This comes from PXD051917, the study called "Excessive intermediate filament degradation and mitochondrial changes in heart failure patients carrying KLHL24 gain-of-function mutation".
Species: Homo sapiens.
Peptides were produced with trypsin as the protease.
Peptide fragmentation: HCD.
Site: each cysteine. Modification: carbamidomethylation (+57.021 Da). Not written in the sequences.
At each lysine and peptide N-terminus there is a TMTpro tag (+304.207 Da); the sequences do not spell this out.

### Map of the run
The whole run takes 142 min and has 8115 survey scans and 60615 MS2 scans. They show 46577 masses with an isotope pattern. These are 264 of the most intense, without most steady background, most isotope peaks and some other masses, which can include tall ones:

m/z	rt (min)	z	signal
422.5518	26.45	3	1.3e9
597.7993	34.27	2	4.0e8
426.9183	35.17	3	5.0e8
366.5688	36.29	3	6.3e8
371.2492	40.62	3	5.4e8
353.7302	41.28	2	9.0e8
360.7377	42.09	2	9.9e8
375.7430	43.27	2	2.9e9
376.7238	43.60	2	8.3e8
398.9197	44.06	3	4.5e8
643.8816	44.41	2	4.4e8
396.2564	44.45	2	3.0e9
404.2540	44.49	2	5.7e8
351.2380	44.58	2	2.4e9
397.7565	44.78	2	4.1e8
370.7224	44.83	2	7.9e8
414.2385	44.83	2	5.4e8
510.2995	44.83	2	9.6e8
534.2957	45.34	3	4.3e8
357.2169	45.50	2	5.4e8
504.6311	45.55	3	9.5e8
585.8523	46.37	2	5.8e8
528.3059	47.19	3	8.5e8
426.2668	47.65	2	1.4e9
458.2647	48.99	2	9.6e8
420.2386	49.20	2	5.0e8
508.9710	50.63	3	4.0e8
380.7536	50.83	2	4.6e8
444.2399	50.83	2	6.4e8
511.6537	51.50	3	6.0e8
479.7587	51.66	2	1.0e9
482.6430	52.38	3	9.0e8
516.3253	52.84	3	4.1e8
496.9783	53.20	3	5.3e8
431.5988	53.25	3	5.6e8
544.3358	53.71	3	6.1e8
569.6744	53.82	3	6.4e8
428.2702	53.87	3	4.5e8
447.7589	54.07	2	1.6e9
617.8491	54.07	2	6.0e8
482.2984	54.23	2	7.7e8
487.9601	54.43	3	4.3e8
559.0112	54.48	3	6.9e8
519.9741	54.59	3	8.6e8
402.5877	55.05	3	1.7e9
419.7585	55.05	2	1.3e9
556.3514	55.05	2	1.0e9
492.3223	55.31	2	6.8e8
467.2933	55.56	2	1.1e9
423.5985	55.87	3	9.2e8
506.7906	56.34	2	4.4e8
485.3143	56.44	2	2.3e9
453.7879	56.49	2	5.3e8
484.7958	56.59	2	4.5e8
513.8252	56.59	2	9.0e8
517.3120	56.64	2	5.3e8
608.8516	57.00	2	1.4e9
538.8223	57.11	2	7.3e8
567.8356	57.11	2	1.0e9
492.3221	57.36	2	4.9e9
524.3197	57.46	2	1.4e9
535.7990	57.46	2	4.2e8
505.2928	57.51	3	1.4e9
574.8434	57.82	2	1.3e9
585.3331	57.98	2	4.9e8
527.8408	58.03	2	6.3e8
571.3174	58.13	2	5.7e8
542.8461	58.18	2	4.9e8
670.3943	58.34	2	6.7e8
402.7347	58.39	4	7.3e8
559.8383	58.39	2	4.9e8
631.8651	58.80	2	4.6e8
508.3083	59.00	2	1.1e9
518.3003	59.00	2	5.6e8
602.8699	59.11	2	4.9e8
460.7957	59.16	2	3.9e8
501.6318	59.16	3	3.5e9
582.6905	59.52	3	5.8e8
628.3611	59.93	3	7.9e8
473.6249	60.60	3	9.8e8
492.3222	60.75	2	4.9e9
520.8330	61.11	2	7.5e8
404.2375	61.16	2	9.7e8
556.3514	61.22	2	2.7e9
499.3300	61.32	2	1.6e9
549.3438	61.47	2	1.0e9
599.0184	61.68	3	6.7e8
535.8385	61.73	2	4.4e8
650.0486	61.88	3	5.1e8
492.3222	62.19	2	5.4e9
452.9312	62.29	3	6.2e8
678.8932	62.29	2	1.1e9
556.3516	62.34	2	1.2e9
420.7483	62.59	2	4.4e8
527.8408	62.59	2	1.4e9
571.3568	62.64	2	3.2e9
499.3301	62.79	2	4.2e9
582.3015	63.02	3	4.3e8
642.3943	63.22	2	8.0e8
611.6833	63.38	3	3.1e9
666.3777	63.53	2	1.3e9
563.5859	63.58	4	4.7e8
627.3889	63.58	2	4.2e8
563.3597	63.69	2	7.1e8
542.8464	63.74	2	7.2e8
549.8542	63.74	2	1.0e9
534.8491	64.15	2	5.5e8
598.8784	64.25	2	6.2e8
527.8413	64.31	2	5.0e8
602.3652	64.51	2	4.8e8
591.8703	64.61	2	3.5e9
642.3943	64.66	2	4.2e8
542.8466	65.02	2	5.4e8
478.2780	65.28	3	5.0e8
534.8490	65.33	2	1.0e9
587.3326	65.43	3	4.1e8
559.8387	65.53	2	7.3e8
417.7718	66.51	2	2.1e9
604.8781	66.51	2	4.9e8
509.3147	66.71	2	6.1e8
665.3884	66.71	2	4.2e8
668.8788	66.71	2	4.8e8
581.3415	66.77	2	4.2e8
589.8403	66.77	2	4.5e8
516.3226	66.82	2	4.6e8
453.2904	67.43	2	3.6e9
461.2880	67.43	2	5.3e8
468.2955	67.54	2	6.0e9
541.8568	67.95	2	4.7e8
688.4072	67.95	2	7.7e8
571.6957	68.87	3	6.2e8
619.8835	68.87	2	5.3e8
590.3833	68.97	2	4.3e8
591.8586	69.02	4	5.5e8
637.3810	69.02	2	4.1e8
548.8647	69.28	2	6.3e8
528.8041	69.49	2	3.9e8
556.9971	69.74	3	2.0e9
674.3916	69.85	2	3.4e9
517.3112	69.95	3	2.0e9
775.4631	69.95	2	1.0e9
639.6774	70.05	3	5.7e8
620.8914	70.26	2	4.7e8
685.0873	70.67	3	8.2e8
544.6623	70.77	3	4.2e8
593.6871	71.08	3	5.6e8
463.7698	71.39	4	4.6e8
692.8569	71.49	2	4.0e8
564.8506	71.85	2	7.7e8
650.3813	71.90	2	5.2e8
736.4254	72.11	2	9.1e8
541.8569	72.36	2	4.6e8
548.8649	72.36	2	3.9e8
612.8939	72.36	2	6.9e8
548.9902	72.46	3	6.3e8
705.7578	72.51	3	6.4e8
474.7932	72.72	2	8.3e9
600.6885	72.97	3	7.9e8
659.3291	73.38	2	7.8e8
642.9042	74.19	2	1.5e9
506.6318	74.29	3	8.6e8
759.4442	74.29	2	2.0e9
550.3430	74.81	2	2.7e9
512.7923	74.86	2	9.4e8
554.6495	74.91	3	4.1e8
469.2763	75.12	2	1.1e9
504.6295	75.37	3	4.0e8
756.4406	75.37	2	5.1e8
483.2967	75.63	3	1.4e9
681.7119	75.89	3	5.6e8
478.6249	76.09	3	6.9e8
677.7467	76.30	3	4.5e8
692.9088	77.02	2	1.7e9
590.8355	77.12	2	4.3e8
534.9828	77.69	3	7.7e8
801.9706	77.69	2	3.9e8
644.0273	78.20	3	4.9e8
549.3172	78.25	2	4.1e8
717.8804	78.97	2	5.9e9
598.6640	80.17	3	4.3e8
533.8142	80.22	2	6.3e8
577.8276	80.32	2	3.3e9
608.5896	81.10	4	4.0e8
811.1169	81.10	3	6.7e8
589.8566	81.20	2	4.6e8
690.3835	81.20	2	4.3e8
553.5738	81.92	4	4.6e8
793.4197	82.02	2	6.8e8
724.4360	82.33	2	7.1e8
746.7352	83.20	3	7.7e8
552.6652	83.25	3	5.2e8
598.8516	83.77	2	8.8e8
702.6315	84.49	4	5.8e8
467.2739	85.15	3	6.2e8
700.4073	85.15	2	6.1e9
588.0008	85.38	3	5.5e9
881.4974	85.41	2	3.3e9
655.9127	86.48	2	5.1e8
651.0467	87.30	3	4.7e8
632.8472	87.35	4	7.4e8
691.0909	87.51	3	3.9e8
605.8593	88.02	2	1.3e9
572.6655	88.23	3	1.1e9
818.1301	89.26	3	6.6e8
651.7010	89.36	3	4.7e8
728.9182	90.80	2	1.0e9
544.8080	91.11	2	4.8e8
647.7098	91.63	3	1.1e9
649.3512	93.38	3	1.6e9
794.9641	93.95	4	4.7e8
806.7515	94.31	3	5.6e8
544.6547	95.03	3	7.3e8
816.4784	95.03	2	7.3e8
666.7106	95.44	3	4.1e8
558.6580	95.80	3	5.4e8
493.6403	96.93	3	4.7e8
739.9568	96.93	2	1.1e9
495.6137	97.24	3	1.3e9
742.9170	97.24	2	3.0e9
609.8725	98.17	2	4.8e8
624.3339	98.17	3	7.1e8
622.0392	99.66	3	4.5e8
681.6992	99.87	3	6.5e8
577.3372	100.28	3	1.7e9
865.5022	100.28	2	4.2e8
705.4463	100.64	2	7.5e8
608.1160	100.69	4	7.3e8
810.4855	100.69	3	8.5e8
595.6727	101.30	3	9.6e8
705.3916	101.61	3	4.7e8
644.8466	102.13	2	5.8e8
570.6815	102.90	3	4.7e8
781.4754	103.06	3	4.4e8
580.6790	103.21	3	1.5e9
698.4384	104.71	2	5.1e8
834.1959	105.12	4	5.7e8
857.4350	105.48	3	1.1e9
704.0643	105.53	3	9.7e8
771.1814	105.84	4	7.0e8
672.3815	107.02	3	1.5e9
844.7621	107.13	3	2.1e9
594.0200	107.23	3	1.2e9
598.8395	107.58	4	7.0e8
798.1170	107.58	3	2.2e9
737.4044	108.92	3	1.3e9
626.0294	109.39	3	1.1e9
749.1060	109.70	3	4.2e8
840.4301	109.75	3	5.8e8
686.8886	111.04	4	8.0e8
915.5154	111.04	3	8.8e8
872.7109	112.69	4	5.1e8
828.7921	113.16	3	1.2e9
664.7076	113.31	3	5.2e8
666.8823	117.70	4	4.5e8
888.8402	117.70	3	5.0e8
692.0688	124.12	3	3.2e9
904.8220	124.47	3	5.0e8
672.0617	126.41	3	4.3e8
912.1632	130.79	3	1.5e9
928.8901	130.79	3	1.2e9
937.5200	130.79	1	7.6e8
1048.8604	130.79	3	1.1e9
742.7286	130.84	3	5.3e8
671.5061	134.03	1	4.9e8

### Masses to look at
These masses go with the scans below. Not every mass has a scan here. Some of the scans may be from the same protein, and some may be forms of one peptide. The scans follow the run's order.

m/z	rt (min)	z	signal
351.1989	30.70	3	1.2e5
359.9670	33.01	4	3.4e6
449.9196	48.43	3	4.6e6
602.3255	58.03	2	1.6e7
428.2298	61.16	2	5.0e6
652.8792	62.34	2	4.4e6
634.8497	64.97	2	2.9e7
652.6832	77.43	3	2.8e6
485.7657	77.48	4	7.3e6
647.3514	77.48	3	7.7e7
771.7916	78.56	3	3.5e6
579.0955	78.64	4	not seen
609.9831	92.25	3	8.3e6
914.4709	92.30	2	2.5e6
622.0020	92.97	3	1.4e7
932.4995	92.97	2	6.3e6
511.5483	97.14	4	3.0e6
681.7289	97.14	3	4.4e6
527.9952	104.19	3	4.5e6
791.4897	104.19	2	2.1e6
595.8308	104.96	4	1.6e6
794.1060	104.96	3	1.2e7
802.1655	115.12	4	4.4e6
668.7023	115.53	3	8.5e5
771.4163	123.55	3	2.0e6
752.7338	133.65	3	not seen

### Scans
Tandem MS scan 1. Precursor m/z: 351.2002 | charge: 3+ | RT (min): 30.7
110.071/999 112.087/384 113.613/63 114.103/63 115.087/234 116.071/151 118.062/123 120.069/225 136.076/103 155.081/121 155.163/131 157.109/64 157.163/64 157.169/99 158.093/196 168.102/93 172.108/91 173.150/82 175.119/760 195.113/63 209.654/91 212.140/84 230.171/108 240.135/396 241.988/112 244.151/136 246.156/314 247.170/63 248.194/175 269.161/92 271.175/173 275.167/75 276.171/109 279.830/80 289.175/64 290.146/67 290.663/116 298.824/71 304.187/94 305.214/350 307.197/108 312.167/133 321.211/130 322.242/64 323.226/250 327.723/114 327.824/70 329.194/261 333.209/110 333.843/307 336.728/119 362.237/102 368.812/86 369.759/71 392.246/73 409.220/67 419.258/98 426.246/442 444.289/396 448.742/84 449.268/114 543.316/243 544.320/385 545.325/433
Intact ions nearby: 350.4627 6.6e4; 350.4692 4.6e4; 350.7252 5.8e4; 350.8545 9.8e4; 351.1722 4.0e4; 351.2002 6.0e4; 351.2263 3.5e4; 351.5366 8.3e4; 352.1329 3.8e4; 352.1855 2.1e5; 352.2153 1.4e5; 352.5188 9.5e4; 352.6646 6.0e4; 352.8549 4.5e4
Fragment assignments: no assignments
Top candidate: no confident match

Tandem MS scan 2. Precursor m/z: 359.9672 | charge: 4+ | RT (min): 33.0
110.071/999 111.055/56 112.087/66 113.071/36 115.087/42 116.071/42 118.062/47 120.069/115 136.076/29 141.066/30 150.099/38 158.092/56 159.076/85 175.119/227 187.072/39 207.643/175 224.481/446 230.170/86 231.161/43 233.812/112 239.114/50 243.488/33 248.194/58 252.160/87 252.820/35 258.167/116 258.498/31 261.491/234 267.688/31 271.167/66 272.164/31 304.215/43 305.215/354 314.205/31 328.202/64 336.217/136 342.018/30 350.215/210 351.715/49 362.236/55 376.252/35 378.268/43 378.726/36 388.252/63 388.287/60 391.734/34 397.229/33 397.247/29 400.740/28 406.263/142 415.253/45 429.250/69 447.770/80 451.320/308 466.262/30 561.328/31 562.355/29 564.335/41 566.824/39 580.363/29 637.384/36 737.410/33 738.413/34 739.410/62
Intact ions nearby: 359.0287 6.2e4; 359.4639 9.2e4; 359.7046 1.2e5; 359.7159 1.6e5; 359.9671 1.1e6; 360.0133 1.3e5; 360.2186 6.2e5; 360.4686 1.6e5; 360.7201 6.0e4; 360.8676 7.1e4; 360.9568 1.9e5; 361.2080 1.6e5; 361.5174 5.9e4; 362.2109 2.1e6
Fragment assignments:
  110.071 H immonium
  305.215 tag ion
  451.320 y1
  350.215 b3(2+)
  406.263 b1
  233.812 b3(3+)
  429.250 b5(2+)
  112.087 R-NH3 immonium
  378.268 a1
  637.384 y3
  391.734 b4-H2O(2+)
  580.363 y2
  562.355 y2-H2O
  400.740 b4(2+)
Top candidate: TRHTGEK 75%; or RTHTGEK 10%
More than one peptide fits the precursor and some of the fragments.

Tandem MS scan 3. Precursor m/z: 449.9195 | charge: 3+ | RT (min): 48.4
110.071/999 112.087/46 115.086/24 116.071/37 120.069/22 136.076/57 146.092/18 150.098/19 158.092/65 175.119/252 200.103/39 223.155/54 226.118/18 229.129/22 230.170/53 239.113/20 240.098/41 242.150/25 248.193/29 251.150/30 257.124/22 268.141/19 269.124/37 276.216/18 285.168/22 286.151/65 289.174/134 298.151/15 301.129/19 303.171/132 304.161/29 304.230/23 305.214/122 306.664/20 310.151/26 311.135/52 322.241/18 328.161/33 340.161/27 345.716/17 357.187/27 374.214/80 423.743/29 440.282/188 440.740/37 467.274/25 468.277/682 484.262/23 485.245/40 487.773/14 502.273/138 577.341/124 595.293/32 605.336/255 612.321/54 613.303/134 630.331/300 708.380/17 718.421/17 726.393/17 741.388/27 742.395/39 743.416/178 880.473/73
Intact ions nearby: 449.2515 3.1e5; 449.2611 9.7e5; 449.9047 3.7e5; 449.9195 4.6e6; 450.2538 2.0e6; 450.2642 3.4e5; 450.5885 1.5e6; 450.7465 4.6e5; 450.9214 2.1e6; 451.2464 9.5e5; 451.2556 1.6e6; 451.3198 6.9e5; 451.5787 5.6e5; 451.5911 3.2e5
Fragment assignments:
  110.071 H immonium
  468.277 b1
  630.331 y5
  605.336 b2
  175.119 y1
  440.282 a1
  743.416 y6
  502.273 y4
  613.303 y5-NH3
  303.171 b2(2+)
  577.341 a2
  305.214 tag ion
  374.214 y3
  880.473 y7
  286.151 y2-NH3
  158.092 y1-NH3
  136.076 Y immonium
  223.155 int. HI-CO
  112.087 R-NH3 immonium
  485.245 y4-NH3
  200.103 int. QA
  440.740 y7(2+)
  328.161 int. QQA
  251.150 int. HI
  423.743 b4(2+)
  357.187 y3-NH3
  242.150 int. IQ
  484.262 y4-H2O
  229.129 int. QQ-CO
  285.168 y2-H2O
  257.124 int. QQ
  718.421 b3
  726.393 y6-NH3
  487.773 b5(2+)
Top candidate: YHIQQAQR 99%

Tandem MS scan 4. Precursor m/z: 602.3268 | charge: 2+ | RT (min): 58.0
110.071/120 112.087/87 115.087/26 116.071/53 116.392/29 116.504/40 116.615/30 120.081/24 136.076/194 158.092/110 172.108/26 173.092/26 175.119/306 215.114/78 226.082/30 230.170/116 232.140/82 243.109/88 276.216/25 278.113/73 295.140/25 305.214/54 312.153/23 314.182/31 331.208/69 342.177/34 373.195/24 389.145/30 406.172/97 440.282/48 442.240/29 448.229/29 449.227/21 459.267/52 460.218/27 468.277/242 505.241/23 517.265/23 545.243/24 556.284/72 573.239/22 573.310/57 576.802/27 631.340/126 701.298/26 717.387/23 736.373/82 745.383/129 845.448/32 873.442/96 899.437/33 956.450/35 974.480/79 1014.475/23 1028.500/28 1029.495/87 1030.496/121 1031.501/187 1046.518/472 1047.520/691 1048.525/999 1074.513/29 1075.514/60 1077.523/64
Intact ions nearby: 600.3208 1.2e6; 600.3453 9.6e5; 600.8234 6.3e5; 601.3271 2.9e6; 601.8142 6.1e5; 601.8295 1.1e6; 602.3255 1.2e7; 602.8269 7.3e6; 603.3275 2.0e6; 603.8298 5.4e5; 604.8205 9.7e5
Fragment assignments:
  175.119 y1
  468.277 b1
  136.076 Y immonium
  745.383 b3
  631.340 b2
  158.092 y1-NH3
  406.172 int. YNQ
  873.442 b4
  112.087 R-NH3 immonium
  736.373 y6
  232.140 y2
  215.114 y2-NH3
  556.284 y5-NH3
  331.208 y3
  573.310 y5
  305.214 tag ion
  459.267 y4
  440.282 a1
  342.177 int. NQV
  845.448 a4
  314.182 y3-NH3
  442.240 y4-NH3
  717.387 a3
  505.241 int. YNQV
Top candidate: YYNQVGR 99%

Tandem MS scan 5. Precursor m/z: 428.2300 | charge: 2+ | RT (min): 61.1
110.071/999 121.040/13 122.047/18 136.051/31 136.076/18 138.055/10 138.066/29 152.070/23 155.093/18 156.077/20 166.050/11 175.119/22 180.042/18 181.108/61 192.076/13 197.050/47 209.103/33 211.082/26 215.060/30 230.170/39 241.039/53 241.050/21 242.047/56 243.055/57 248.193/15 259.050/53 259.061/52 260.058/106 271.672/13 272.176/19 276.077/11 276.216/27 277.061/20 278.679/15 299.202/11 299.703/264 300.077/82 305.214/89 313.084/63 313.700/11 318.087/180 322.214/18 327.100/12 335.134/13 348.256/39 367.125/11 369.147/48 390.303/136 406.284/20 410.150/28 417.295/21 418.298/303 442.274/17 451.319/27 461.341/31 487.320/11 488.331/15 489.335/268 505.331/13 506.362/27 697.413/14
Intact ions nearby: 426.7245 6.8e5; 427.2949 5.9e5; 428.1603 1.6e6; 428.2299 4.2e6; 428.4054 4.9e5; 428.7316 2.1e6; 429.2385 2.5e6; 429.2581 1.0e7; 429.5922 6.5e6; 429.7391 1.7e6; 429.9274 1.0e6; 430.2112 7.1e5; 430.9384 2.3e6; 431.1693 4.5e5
Fragment assignments: no assignments
Top candidate: none found

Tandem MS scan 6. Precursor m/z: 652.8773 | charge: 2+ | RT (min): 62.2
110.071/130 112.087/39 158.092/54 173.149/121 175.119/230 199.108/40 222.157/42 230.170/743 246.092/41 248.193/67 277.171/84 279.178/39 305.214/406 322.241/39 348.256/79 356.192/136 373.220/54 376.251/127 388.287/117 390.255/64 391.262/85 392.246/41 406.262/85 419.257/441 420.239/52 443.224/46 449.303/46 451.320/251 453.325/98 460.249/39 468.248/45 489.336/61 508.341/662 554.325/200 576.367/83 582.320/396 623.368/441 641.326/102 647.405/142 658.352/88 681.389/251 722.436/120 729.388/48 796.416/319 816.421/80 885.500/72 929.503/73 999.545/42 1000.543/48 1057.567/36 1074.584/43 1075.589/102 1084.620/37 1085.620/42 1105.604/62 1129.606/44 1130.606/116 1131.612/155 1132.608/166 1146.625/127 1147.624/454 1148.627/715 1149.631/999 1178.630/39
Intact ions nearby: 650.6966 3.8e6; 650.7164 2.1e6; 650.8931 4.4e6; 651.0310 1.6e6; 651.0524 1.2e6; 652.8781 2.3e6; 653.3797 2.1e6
Fragment assignments:
  305.214 tag ion
  175.119 y1
  647.405 b4
  356.192 y3-NH3
  376.251 b1
  641.326 y6-NH3
  658.352 y6
  576.367 b3
  816.421 y8
  348.256 a1
  929.503 y9
  489.336 b2
  158.092 y1-NH3
  373.220 y3
  729.388 y7
  443.224 y4-NH3
  460.249 y4
  112.087 R-NH3 immonium
Top candidate: AISAPTSPTR 90%

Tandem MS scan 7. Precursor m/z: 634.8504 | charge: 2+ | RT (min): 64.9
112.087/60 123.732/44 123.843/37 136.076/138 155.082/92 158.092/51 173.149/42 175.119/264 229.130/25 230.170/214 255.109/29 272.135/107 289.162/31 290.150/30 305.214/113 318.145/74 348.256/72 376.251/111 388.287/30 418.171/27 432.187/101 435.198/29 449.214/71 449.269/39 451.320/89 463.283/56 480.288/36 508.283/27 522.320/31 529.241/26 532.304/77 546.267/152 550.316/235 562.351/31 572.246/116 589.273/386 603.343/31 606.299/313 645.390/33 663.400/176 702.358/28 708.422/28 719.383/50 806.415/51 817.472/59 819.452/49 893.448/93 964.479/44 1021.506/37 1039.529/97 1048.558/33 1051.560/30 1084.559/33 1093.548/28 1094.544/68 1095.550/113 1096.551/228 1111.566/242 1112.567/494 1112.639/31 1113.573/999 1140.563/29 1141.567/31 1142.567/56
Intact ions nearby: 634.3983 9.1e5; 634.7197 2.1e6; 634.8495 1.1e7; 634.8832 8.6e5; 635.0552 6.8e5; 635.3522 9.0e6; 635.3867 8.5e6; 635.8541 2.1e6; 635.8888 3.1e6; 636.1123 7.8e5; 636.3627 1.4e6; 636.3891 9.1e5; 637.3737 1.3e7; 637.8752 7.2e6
Fragment assignments:
  589.273 y5-NH3
  606.299 y5
  175.119 y1
  550.316 b3
  663.400 b4
  136.076 Y immonium
  305.214 tag ion
  376.251 b1
  272.135 y2-NH3
  432.187 int. PGYN
  893.448 y8
  532.304 b3-H2O
  318.145 int. PGY
  348.256 a1
  112.087 R-NH3 immonium
  817.472 b6
  463.283 b2
  806.415 y7
  158.092 y1-NH3
  719.383 y6
  645.390 b4-H2O
  289.162 y2
  522.320 a3
  435.198 y3-NH3
  702.358 y6-NH3
Top candidate: ASSIPGYNR 99%

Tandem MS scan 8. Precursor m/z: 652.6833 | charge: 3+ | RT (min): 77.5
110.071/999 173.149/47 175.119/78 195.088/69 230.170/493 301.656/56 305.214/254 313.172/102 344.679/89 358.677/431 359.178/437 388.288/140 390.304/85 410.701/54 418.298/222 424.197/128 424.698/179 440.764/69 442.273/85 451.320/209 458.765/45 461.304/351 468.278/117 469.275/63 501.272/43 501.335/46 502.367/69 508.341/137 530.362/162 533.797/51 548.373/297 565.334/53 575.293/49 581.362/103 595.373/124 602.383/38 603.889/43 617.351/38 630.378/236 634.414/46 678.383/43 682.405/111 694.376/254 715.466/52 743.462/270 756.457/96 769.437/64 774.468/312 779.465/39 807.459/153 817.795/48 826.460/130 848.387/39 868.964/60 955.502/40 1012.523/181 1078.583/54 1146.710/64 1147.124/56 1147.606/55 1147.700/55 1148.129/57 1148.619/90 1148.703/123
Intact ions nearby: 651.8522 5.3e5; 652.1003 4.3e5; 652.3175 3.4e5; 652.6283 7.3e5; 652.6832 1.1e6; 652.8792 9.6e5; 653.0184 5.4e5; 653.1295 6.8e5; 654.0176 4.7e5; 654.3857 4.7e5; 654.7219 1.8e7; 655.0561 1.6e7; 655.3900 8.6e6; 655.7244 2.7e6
Fragment assignments:
  110.071 H immonium
  743.462 b4-CH4SO
  305.214 tag ion
  694.376 b3
  630.378 b3-CH4SO
  418.298 b1
  451.320 y1
  1012.523 y8
  807.459 b4
  508.341 y2
  826.460 y6
  595.373 y3
  682.405 y4
  390.304 a1
  769.437 y5
  565.334 b2
  575.293 y9(2+)
  501.335 b2-CH4SO
  501.272 b6(2+)
  955.502 y7
  779.465 a4
Top candidate: LM(+15.99)ELHGEGSSSGK 99%

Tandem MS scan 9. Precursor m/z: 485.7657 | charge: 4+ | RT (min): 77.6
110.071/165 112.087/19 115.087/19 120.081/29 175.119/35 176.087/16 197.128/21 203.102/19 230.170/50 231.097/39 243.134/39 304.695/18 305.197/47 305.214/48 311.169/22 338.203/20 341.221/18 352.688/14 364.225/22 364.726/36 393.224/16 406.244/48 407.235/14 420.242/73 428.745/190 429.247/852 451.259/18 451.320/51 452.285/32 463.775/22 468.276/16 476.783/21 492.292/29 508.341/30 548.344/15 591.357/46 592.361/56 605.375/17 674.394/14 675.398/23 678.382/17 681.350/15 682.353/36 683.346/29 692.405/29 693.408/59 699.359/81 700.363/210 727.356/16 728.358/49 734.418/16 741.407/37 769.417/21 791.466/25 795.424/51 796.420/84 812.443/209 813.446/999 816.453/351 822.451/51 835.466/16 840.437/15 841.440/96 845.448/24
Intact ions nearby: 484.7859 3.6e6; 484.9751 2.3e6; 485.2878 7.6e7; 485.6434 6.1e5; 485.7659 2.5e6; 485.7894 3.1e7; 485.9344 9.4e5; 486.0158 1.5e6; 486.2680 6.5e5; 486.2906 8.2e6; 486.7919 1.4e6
Compared with scan 8, this peptide measures about 15.99 Da lighter. Recurring here: scan 8's y1 and y2. Moved by the same mass: that scan's b3 to 678.382, b4 to 791.466.
Fragment assignments:
  110.071 H immonium
  451.320 y1
  305.214 tag ion
  508.341 y2
  791.466 b4
  678.382 b3
Top candidate: LMELHGEGSSSGK 90%

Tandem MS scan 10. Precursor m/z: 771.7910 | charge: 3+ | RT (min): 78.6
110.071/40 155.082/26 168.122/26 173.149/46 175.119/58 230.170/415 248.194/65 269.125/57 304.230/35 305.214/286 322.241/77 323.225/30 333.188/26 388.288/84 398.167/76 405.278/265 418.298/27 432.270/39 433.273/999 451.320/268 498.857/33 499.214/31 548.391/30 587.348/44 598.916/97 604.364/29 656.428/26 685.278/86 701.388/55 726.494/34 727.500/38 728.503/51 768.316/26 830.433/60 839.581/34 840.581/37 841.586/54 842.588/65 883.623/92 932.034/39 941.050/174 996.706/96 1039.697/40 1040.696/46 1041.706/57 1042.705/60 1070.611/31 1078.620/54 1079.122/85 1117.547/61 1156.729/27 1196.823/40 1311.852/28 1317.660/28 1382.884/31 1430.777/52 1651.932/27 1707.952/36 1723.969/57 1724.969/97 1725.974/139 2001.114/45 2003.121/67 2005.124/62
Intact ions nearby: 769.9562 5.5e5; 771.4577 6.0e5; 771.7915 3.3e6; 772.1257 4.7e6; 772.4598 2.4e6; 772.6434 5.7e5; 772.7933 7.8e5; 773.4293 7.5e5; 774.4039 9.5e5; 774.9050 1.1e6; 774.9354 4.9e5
Fragment assignments:
  433.273 b1
  305.214 tag ion
  451.320 y1
  405.278 a1
  941.050 y12(2+)
  598.916 y5(2+)
  996.706 y3
  883.623 y2
  398.167 int. PGNE
  1117.547 b8
  830.433 b5
  269.125 int. PGN
  701.388 b4
  587.348 b3
  1196.823 y5
  932.034 b12(2+)
  498.857 y3(2+)
  1382.884 y7
  499.214 int. PGNET
  548.391 y4(2+)
  1317.660 b10
  1311.852 y6
  656.428 y6(2+)
  155.082 int. PG
Top candidate: QPGNETADTVLKK 99%

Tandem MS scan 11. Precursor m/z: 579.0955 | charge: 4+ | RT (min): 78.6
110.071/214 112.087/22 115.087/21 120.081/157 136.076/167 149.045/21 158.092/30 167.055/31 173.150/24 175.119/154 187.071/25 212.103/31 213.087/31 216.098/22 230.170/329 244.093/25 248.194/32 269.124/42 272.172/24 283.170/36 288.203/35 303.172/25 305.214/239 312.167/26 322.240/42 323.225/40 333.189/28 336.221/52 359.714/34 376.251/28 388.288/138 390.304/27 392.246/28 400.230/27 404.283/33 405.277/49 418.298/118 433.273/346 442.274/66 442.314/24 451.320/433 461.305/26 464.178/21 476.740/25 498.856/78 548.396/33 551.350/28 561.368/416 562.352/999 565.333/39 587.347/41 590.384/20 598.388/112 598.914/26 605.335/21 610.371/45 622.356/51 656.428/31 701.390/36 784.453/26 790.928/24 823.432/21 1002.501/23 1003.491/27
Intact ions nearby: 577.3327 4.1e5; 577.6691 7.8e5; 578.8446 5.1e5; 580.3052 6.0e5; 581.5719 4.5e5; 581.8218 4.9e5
The same neutral mass as scan 10, at another charge and at about the same time. Recurring here: scan 10's b1, b3, b4, y1, y3(2+), y4(2+), y5(2+) and y6(2+).
Fragment assignments:
  451.320 y1
  433.273 b1
  305.214 tag ion
  498.856 y3(2+)
  405.277 a1
  269.124 int. PGN
  587.347 b3
  701.390 b4
  548.396 y4(2+)
  656.428 y6(2+)
  598.914 y5(2+)
  442.314 y2(2+)
Top candidate: QPGNETADTVLKK 99%

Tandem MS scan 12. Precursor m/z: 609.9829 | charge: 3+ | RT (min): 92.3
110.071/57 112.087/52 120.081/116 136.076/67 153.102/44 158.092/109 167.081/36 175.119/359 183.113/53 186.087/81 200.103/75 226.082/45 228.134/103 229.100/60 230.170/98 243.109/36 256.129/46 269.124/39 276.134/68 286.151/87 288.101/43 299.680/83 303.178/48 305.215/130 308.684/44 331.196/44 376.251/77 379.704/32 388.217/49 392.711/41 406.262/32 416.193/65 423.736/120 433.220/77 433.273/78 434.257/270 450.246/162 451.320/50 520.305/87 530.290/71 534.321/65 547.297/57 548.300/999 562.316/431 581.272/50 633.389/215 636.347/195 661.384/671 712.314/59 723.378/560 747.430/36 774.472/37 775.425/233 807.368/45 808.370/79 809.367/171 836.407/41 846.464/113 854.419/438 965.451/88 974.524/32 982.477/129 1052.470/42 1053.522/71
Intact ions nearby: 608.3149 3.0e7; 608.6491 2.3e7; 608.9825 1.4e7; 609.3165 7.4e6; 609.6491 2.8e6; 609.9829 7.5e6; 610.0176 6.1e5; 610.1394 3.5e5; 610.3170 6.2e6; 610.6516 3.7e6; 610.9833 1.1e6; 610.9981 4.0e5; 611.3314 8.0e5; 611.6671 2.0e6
Fragment assignments:
  548.300 b2
  661.384 b3
  723.378 y6
  854.419 y7
  175.119 y1
  434.257 b1
  775.425 b4
  633.389 a3
  636.347 y5
  450.246 y3
  305.215 tag ion
  982.477 y8
  120.081 F immonium
  846.464 b5
  158.092 y1-NH3
  228.134 int. NL
  965.451 y8-NH3
  520.305 a2
  286.151 y2-NH3
  186.087 int. NA
  433.220 y3-NH3
  200.103 int. AQ
  530.290 b2-H2O
  1053.522 y9
  276.134 int. FQ
  112.087 R-NH3 immonium
  303.178 y2
  836.407 y7-H2O
  747.430 a4
  406.262 a1
  974.524 b6
Top candidate: ENLNAQMSSVFQR 99%

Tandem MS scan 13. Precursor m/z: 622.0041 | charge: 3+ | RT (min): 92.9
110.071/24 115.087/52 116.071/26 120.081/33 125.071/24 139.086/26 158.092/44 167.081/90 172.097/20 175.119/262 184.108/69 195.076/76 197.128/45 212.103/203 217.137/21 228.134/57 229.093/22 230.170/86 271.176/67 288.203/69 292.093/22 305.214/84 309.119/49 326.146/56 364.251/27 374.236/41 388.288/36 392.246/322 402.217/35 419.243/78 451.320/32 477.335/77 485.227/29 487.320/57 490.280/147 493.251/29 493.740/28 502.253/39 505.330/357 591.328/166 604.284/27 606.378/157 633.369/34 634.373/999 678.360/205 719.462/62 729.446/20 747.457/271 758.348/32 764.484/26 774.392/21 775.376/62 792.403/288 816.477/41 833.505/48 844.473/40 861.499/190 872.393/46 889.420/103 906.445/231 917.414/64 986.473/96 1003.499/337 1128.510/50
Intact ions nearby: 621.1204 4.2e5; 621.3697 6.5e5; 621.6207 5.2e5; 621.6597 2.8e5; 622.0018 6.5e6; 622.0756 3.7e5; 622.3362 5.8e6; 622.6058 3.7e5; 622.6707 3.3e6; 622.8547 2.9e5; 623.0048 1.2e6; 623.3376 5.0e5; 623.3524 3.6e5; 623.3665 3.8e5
Fragment assignments:
  634.373 b3
  505.330 b2
  1003.499 y9
  392.246 b1
  792.403 y7
  747.457 b4
  175.119 y1
  906.445 y8
  678.360 y6
  212.103 int. NP
  861.499 b5
  591.328 y5
  606.378 a3
  490.280 y4
  889.420 y8-NH3
  986.473 y9-NH3
  305.214 tag ion
  419.243 y3
  477.335 a2
  288.203 y2
  184.108 int. NP-CO
  271.176 y2-NH3
  775.376 y7-NH3
  719.462 a4
  228.134 int. LN
  487.320 b2-H2O
  326.146 int. NPN
  833.505 a5
  158.092 y1-NH3
  844.473 b5-NH3
  502.253 y9(2+)
  402.217 y3-NH3
  493.251 y9-H2O(2+)
  493.740 y9-NH3(2+)
  364.251 a1
  229.093 int. NN
  774.392 y7-H2O
  729.446 b4-H2O
Top candidate: SLELNPNNSTAMLR 99%

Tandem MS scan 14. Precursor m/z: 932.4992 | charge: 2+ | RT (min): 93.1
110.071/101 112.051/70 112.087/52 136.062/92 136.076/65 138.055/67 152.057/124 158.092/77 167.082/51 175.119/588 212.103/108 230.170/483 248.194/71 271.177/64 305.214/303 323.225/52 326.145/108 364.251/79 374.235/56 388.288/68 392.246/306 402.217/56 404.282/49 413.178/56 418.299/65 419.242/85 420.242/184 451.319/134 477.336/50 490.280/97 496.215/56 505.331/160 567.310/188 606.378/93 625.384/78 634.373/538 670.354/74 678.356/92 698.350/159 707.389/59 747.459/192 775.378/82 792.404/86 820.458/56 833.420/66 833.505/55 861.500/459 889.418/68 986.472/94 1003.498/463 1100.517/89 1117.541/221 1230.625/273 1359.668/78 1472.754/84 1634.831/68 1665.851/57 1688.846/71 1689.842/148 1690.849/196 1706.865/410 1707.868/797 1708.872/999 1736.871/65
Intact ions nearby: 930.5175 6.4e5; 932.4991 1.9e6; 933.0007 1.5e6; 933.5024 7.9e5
The same neutral mass as scan 13, at another charge and at about the same time. The peaks in common include that scan's b4, b5, y1, y3, y4, y6, y7 and y9.
Fragment assignments:
  175.119 y1
  634.373 b3
  1003.498 y9
  861.500 b5
  392.246 b1
  305.214 tag ion
  1230.625 y11
  1117.541 y10
  747.459 b4
  505.331 b2
  212.103 int. NP
  326.145 int. NPN
  490.280 y4
  986.472 y9-NH3
  606.378 a3
  678.356 y6
  1100.517 y10-NH3
  792.404 y7
  419.242 y3
  1472.754 y13
  775.378 y7-NH3
  364.251 a1
  1359.668 y12
  158.092 y1-NH3
  889.418 y8-NH3
  271.177 y2-NH3
  402.217 y3-NH3
  413.178 int. PNNS
  833.505 a5
  112.087 R-NH3 immonium
  477.336 a2
Top candidate: SLELNPNNSTAMLR 99%

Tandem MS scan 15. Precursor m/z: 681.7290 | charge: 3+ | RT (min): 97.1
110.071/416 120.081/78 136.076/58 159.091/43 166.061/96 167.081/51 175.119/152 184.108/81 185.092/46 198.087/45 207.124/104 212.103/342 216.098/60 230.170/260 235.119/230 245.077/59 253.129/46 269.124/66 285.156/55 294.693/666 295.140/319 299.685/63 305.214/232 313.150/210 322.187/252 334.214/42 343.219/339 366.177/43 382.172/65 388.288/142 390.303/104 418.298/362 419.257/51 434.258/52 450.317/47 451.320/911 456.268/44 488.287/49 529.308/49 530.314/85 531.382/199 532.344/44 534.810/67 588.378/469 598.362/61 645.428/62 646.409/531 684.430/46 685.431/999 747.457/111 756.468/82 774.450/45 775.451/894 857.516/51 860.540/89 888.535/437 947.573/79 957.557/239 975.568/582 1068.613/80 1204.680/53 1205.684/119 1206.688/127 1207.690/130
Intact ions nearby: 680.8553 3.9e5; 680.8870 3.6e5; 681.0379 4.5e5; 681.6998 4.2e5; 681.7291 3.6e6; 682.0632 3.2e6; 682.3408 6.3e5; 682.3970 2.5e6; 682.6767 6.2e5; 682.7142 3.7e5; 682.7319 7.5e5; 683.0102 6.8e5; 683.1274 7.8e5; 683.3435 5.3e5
Fragment assignments:
  685.431 y3
  451.320 y1
  775.451 b4
  294.693 y2(2+)
  975.568 b6
  646.409 b3
  588.378 y2
  888.535 b5
  110.071 H immonium
  418.298 b1
  212.103 int. PN
  343.219 y3(2+)
  295.140 int. PNT-H2O
  957.557 b6-H2O
  305.214 tag ion
  235.119 int. PH
  313.150 int. PNT
  531.382 b2
  747.457 a4
  207.124 int. PH-CO
  390.303 a1
  860.540 a5
  756.468 y4
  184.108 int. PN-CO
  1068.613 y7
  947.573 a6
  534.810 y7(2+)
  216.098 int. NT
  245.077 int. DE
  167.081 int. SP-H2O
  857.516 y5
  185.092 int. SP
  198.087 int. NT-H2O
Top candidate: LLDELSPNTAPHK 99%

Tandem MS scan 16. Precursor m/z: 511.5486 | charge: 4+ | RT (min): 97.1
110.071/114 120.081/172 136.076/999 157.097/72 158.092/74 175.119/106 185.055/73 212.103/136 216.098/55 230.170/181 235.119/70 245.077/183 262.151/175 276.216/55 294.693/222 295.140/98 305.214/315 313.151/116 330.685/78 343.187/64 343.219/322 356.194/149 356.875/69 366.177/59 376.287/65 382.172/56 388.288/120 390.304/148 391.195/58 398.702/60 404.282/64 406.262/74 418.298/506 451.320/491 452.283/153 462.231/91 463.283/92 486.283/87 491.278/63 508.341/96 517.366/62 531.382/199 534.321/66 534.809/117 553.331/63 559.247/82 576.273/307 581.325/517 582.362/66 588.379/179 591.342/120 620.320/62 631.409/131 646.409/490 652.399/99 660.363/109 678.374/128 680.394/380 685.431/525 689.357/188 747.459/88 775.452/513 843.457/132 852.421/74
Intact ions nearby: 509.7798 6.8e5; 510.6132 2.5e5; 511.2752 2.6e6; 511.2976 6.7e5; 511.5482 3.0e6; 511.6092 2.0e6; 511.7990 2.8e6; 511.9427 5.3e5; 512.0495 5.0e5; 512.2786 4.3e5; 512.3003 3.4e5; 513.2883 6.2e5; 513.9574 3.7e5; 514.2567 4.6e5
Same neutral mass as scan 15, in a different charge state and at about the same time. Recurring here: that scan's b3, b4, y1, y2, y2(2+), y3, y3(2+) and y7(2+).
Fragment assignments:
  685.431 y3
  775.452 b4
  418.298 b1
  451.320 y1
  646.409 b3
  343.219 y3(2+)
  305.214 tag ion
  294.693 y2(2+)
  531.382 b2
  588.379 y2
  390.304 a1
  534.809 y7(2+)
  313.151 int. PNT
  110.071 H immonium
  295.140 int. PNT-H2O
  747.459 a4
  486.283 y6(2+)
  356.875 y7(3+)
Top candidate: LLDELSPNTAPHK 99%

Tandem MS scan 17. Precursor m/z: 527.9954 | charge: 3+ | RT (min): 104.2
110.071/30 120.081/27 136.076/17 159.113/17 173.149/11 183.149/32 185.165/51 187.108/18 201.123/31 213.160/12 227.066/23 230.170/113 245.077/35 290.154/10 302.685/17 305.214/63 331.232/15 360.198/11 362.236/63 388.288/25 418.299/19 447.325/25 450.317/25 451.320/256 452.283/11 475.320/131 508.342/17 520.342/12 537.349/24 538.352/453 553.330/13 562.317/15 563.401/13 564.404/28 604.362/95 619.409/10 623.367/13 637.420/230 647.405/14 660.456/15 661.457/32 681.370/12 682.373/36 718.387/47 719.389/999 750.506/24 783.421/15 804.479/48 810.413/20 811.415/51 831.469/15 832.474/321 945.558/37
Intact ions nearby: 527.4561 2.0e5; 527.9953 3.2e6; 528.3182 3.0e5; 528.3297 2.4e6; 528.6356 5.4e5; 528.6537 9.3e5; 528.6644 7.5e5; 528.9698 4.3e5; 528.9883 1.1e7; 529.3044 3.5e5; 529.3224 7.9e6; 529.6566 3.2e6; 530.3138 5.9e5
Fragment assignments:
  719.389 b4
  538.352 y2
  832.474 b5
  451.320 y1
  637.420 y3
  475.320 b2
  604.362 b3
  305.214 tag ion
  362.236 b1
  185.165 int. IV-CO
  804.479 a5
  945.558 b6
  245.077 int. ED
  447.325 a2
  750.506 y4
  227.066 int. ED-H2O
  187.108 int. VS
  159.113 int. VS-CO
  520.342 y2-H2O
  213.160 int. IV
  619.409 y3-H2O
Top candidate: GIEDIIVSK 99%

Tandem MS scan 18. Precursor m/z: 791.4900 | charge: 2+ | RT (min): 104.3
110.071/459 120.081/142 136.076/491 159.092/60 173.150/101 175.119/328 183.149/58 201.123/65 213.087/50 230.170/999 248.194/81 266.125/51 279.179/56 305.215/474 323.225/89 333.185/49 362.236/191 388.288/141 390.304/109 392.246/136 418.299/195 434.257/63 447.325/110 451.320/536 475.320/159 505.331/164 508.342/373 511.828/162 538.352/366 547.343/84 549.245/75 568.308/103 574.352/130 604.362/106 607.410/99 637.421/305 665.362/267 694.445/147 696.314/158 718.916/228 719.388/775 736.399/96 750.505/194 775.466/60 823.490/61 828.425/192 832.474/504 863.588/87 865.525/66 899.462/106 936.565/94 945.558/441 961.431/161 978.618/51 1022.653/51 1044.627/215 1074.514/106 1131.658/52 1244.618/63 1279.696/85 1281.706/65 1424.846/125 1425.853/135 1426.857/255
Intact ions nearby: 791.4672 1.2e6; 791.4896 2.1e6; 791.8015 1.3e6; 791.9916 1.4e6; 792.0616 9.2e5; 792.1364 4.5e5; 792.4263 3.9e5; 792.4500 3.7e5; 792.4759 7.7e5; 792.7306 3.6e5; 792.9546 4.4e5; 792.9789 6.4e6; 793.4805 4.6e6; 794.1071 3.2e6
The same neutral mass as scan 17, in a different charge state and at about the same time. Shared peaks include that scan's b3, b4, b5, b6, y1, y2, y3 and y4.
Fragment assignments:
  719.388 b4
  451.320 y1
  832.474 b5
  305.215 tag ion
  945.558 b6
  538.352 y2
  637.421 y3
  1044.627 b7
  750.505 y4
  362.236 b1
  475.320 b2
  447.325 a2
  604.362 b3
  863.588 y5
  1131.658 b8
  978.618 y6
Top candidate: GIEDIIVSK 99%
Probable second peptide in the scan: LGKDAVEDLESVGK [z=3] - y2 508.342, y3 607.410, y4 694.445, y5 823.490, y6 936.565, b4 1022.653

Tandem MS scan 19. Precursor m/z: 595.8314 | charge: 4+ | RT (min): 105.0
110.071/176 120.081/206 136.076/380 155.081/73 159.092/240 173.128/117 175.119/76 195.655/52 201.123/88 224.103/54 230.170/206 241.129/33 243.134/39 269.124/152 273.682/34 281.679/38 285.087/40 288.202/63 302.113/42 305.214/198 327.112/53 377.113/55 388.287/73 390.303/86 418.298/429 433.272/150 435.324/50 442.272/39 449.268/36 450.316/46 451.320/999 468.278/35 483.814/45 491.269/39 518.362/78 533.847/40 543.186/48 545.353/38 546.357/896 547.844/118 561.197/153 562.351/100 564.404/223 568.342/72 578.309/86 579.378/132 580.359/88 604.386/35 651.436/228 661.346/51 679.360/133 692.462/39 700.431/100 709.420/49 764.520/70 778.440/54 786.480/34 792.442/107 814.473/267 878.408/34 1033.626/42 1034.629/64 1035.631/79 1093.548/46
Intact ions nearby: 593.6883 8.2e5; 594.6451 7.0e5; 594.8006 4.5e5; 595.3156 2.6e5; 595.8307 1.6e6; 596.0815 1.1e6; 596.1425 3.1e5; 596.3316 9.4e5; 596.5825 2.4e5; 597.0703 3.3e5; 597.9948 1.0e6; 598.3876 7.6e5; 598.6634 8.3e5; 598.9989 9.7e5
Fragment assignments:
  451.320 y1
  546.357 b2
  418.298 b1
  814.473 b5
  651.436 y3
  564.404 y2
  305.214 tag ion
  561.197 int. PSCTD
  269.124 int. PGN
  173.128 int. LS-CO
  700.431 b4
  201.123 int. LS
  390.303 a1
  518.362 a2
  155.081 int. PG
  764.520 y4
  377.113 int. CTD
  243.134 int. LE
  786.480 a5
Top candidate: IQPGNPSCTDLELSLK 99%

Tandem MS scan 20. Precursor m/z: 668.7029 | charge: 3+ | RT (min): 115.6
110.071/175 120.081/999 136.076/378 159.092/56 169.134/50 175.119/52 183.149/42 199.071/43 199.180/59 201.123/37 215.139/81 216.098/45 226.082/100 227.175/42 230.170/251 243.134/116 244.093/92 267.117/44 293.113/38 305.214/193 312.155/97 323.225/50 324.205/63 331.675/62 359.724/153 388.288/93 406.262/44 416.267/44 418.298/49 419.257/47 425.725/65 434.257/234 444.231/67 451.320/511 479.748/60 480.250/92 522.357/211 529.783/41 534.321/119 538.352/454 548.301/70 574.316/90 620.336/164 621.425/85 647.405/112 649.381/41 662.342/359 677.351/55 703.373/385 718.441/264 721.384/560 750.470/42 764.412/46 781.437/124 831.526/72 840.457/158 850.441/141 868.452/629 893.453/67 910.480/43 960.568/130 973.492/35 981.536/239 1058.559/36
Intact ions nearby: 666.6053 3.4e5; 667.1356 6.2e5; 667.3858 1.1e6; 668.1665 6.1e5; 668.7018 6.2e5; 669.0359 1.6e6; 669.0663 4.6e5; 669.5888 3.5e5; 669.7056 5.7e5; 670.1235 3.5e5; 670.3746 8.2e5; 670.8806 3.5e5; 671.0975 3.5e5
Fragment assignments:
  120.081 F immonium
  868.452 b4
  721.384 b3
  451.320 y1
  538.352 y2
  703.373 b3-H2O
  981.536 b5
  434.257 b1
  305.214 tag ion
  620.336 b2
  840.457 a4
  850.441 b4-H2O
  781.437 y4
  243.134 int. IE
  226.082 int. EN-H2O
  244.093 int. EN
  215.139 int. IE-CO
  893.453 y5-NH3
  199.180 int. II-CO
  159.092 W immonium
  764.412 y4-NH3
  216.098 int. EN-CO
  406.262 a1
  910.480 y5
  227.175 int. II
  649.381 y3-H2O
Top candidate: EWTFIIENESK 99%
Probable second peptide in the scan: TQLALEMYEVAK [z=3] - y2 522.357, b2 534.321, y3 621.425, b3 647.405, b4 718.441, y4 750.470, b5 831.526, b6 960.568

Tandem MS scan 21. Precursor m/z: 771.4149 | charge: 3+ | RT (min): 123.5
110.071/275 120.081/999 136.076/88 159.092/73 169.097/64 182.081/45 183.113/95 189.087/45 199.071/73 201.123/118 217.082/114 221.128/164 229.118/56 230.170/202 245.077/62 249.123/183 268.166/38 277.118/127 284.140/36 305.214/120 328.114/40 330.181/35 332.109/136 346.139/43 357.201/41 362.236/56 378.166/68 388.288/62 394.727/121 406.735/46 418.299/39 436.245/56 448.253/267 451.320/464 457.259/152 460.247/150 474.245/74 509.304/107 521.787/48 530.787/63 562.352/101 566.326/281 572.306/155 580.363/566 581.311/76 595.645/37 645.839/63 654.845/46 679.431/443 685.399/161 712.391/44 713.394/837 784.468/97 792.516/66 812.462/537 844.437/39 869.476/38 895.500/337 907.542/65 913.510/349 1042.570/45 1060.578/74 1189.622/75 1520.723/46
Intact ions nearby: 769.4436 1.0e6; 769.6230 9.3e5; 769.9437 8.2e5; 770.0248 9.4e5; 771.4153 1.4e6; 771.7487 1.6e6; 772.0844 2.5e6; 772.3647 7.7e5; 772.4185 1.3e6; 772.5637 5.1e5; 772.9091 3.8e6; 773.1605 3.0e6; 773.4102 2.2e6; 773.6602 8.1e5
Fragment assignments:
  120.081 F immonium
  713.394 b4
  580.363 y2
  812.462 b5
  451.320 y1
  679.431 y3
  913.510 b6
  895.500 b6-H2O
  566.326 b3
  249.123 int. TF
  221.128 int. TF-CO
  685.399 a4
  332.109 int. SED
  277.118 int. FE
  305.214 tag ion
  201.123 int. VT
  217.082 int. ES
  509.304 b2
  562.352 y2-H2O
  784.468 a5
  183.113 int. VT-H2O
  1189.622 b8
  1060.578 b7
  199.071 int. ES-H2O
  378.166 int. TFE
  792.516 y4
  907.542 y5
  245.077 int. ED
  229.118 int. DI
  362.236 b1
  1520.723 b11
  189.087 int. ES-CO
  1042.570 b7-H2O
Top candidate: GFGFVTFESEDIVEK 99%

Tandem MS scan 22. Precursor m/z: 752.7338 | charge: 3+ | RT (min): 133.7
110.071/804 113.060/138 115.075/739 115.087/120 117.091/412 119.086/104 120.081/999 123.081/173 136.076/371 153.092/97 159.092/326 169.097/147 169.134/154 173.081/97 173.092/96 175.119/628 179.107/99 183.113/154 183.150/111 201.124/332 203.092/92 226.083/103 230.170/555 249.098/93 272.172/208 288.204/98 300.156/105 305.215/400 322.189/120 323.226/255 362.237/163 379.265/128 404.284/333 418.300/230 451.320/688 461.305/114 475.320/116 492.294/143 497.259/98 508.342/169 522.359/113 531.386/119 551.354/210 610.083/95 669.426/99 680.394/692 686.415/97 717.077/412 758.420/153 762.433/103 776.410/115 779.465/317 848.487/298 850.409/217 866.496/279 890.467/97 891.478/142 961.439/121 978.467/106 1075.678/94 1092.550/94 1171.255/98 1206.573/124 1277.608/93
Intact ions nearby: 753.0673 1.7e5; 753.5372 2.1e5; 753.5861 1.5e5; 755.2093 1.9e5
Fragment assignments:
  120.081 F immonium
  680.394 b3
  175.119 y1
  305.215 tag ion
  404.284 b1
  779.465 b4
  848.487 b5-H2O
  866.496 b5
  850.409 y7
  551.354 b2
  492.294 y4
  1206.573 y10
  961.439 y8-NH3
  322.189 y2
  978.467 y8
  300.156 int. LAD
  1277.608 y11
Top candidate: VFEVSLADLQNDEVAFR 99%

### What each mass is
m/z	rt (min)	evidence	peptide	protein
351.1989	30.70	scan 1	not assigned	-
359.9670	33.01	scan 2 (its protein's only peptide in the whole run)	TRHTGEK (uncertain)	ZNF714 (or a close relative), if the peptide is right (rests on one peptide)
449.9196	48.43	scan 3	YHIQQAQR	MITF
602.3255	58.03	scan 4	YYNQVGR	FECH
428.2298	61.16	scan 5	not assigned	-
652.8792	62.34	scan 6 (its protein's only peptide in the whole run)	AISAPTSPTR	MIEF1 (rests on one peptide)
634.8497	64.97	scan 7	ASSIPGYNR	XPO4
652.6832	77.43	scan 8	LM(+15.99)ELHGEGSSSGK	RPS3A
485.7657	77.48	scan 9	LMELHGEGSSSGK	RPS3A
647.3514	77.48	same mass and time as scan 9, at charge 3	LMELHGEGSSSGK	RPS3A
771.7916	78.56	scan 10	QPGNETADTVLKK	VBP1
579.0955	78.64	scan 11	QPGNETADTVLKK	VBP1
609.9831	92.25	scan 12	ENLNAQMSSVFQR	XPO4
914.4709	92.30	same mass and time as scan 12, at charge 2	ENLNAQMSSVFQR	XPO4
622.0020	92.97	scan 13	SLELNPNNSTAMLR	SUGT1
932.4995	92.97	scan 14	SLELNPNNSTAMLR	SUGT1
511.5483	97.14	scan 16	LLDELSPNTAPHK	FECH
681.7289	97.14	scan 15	LLDELSPNTAPHK	FECH
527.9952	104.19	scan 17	GIEDIIVSK	CRNKL1
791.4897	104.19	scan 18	GIEDIIVSK	CRNKL1
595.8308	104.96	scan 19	IQPGNPSCTDLELSLK	AP1B1
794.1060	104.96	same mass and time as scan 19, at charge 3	IQPGNPSCTDLELSLK	AP1B1
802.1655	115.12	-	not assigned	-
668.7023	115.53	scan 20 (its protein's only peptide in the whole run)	EWTFIIENESK	EHBP1L1 (rests on one peptide)
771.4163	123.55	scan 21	GFGFVTFESEDIVEK	MSI1
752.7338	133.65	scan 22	VFEVSLADLQNDEVAFR	RPS3A

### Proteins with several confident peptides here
- Scans 4, 15 and 16: 2 peptides of Ferrochelatase, mitochondrial (FECH, P22830). These scans cover residues 146-158 and 209-215 of its 423 residues.
- Scans 7 and 12: 2 peptides of Exportin-4 (XPO4, Q9C0E2). These scans cover residues 213-225 and 592-600 of its 1151 residues.
- Scans 8, 9 and 22: 2 peptides of Small ribosomal subunit protein eS1 (RPS3A, P61247). These scans cover residues 66-82 and 228-240 of its 264 residues.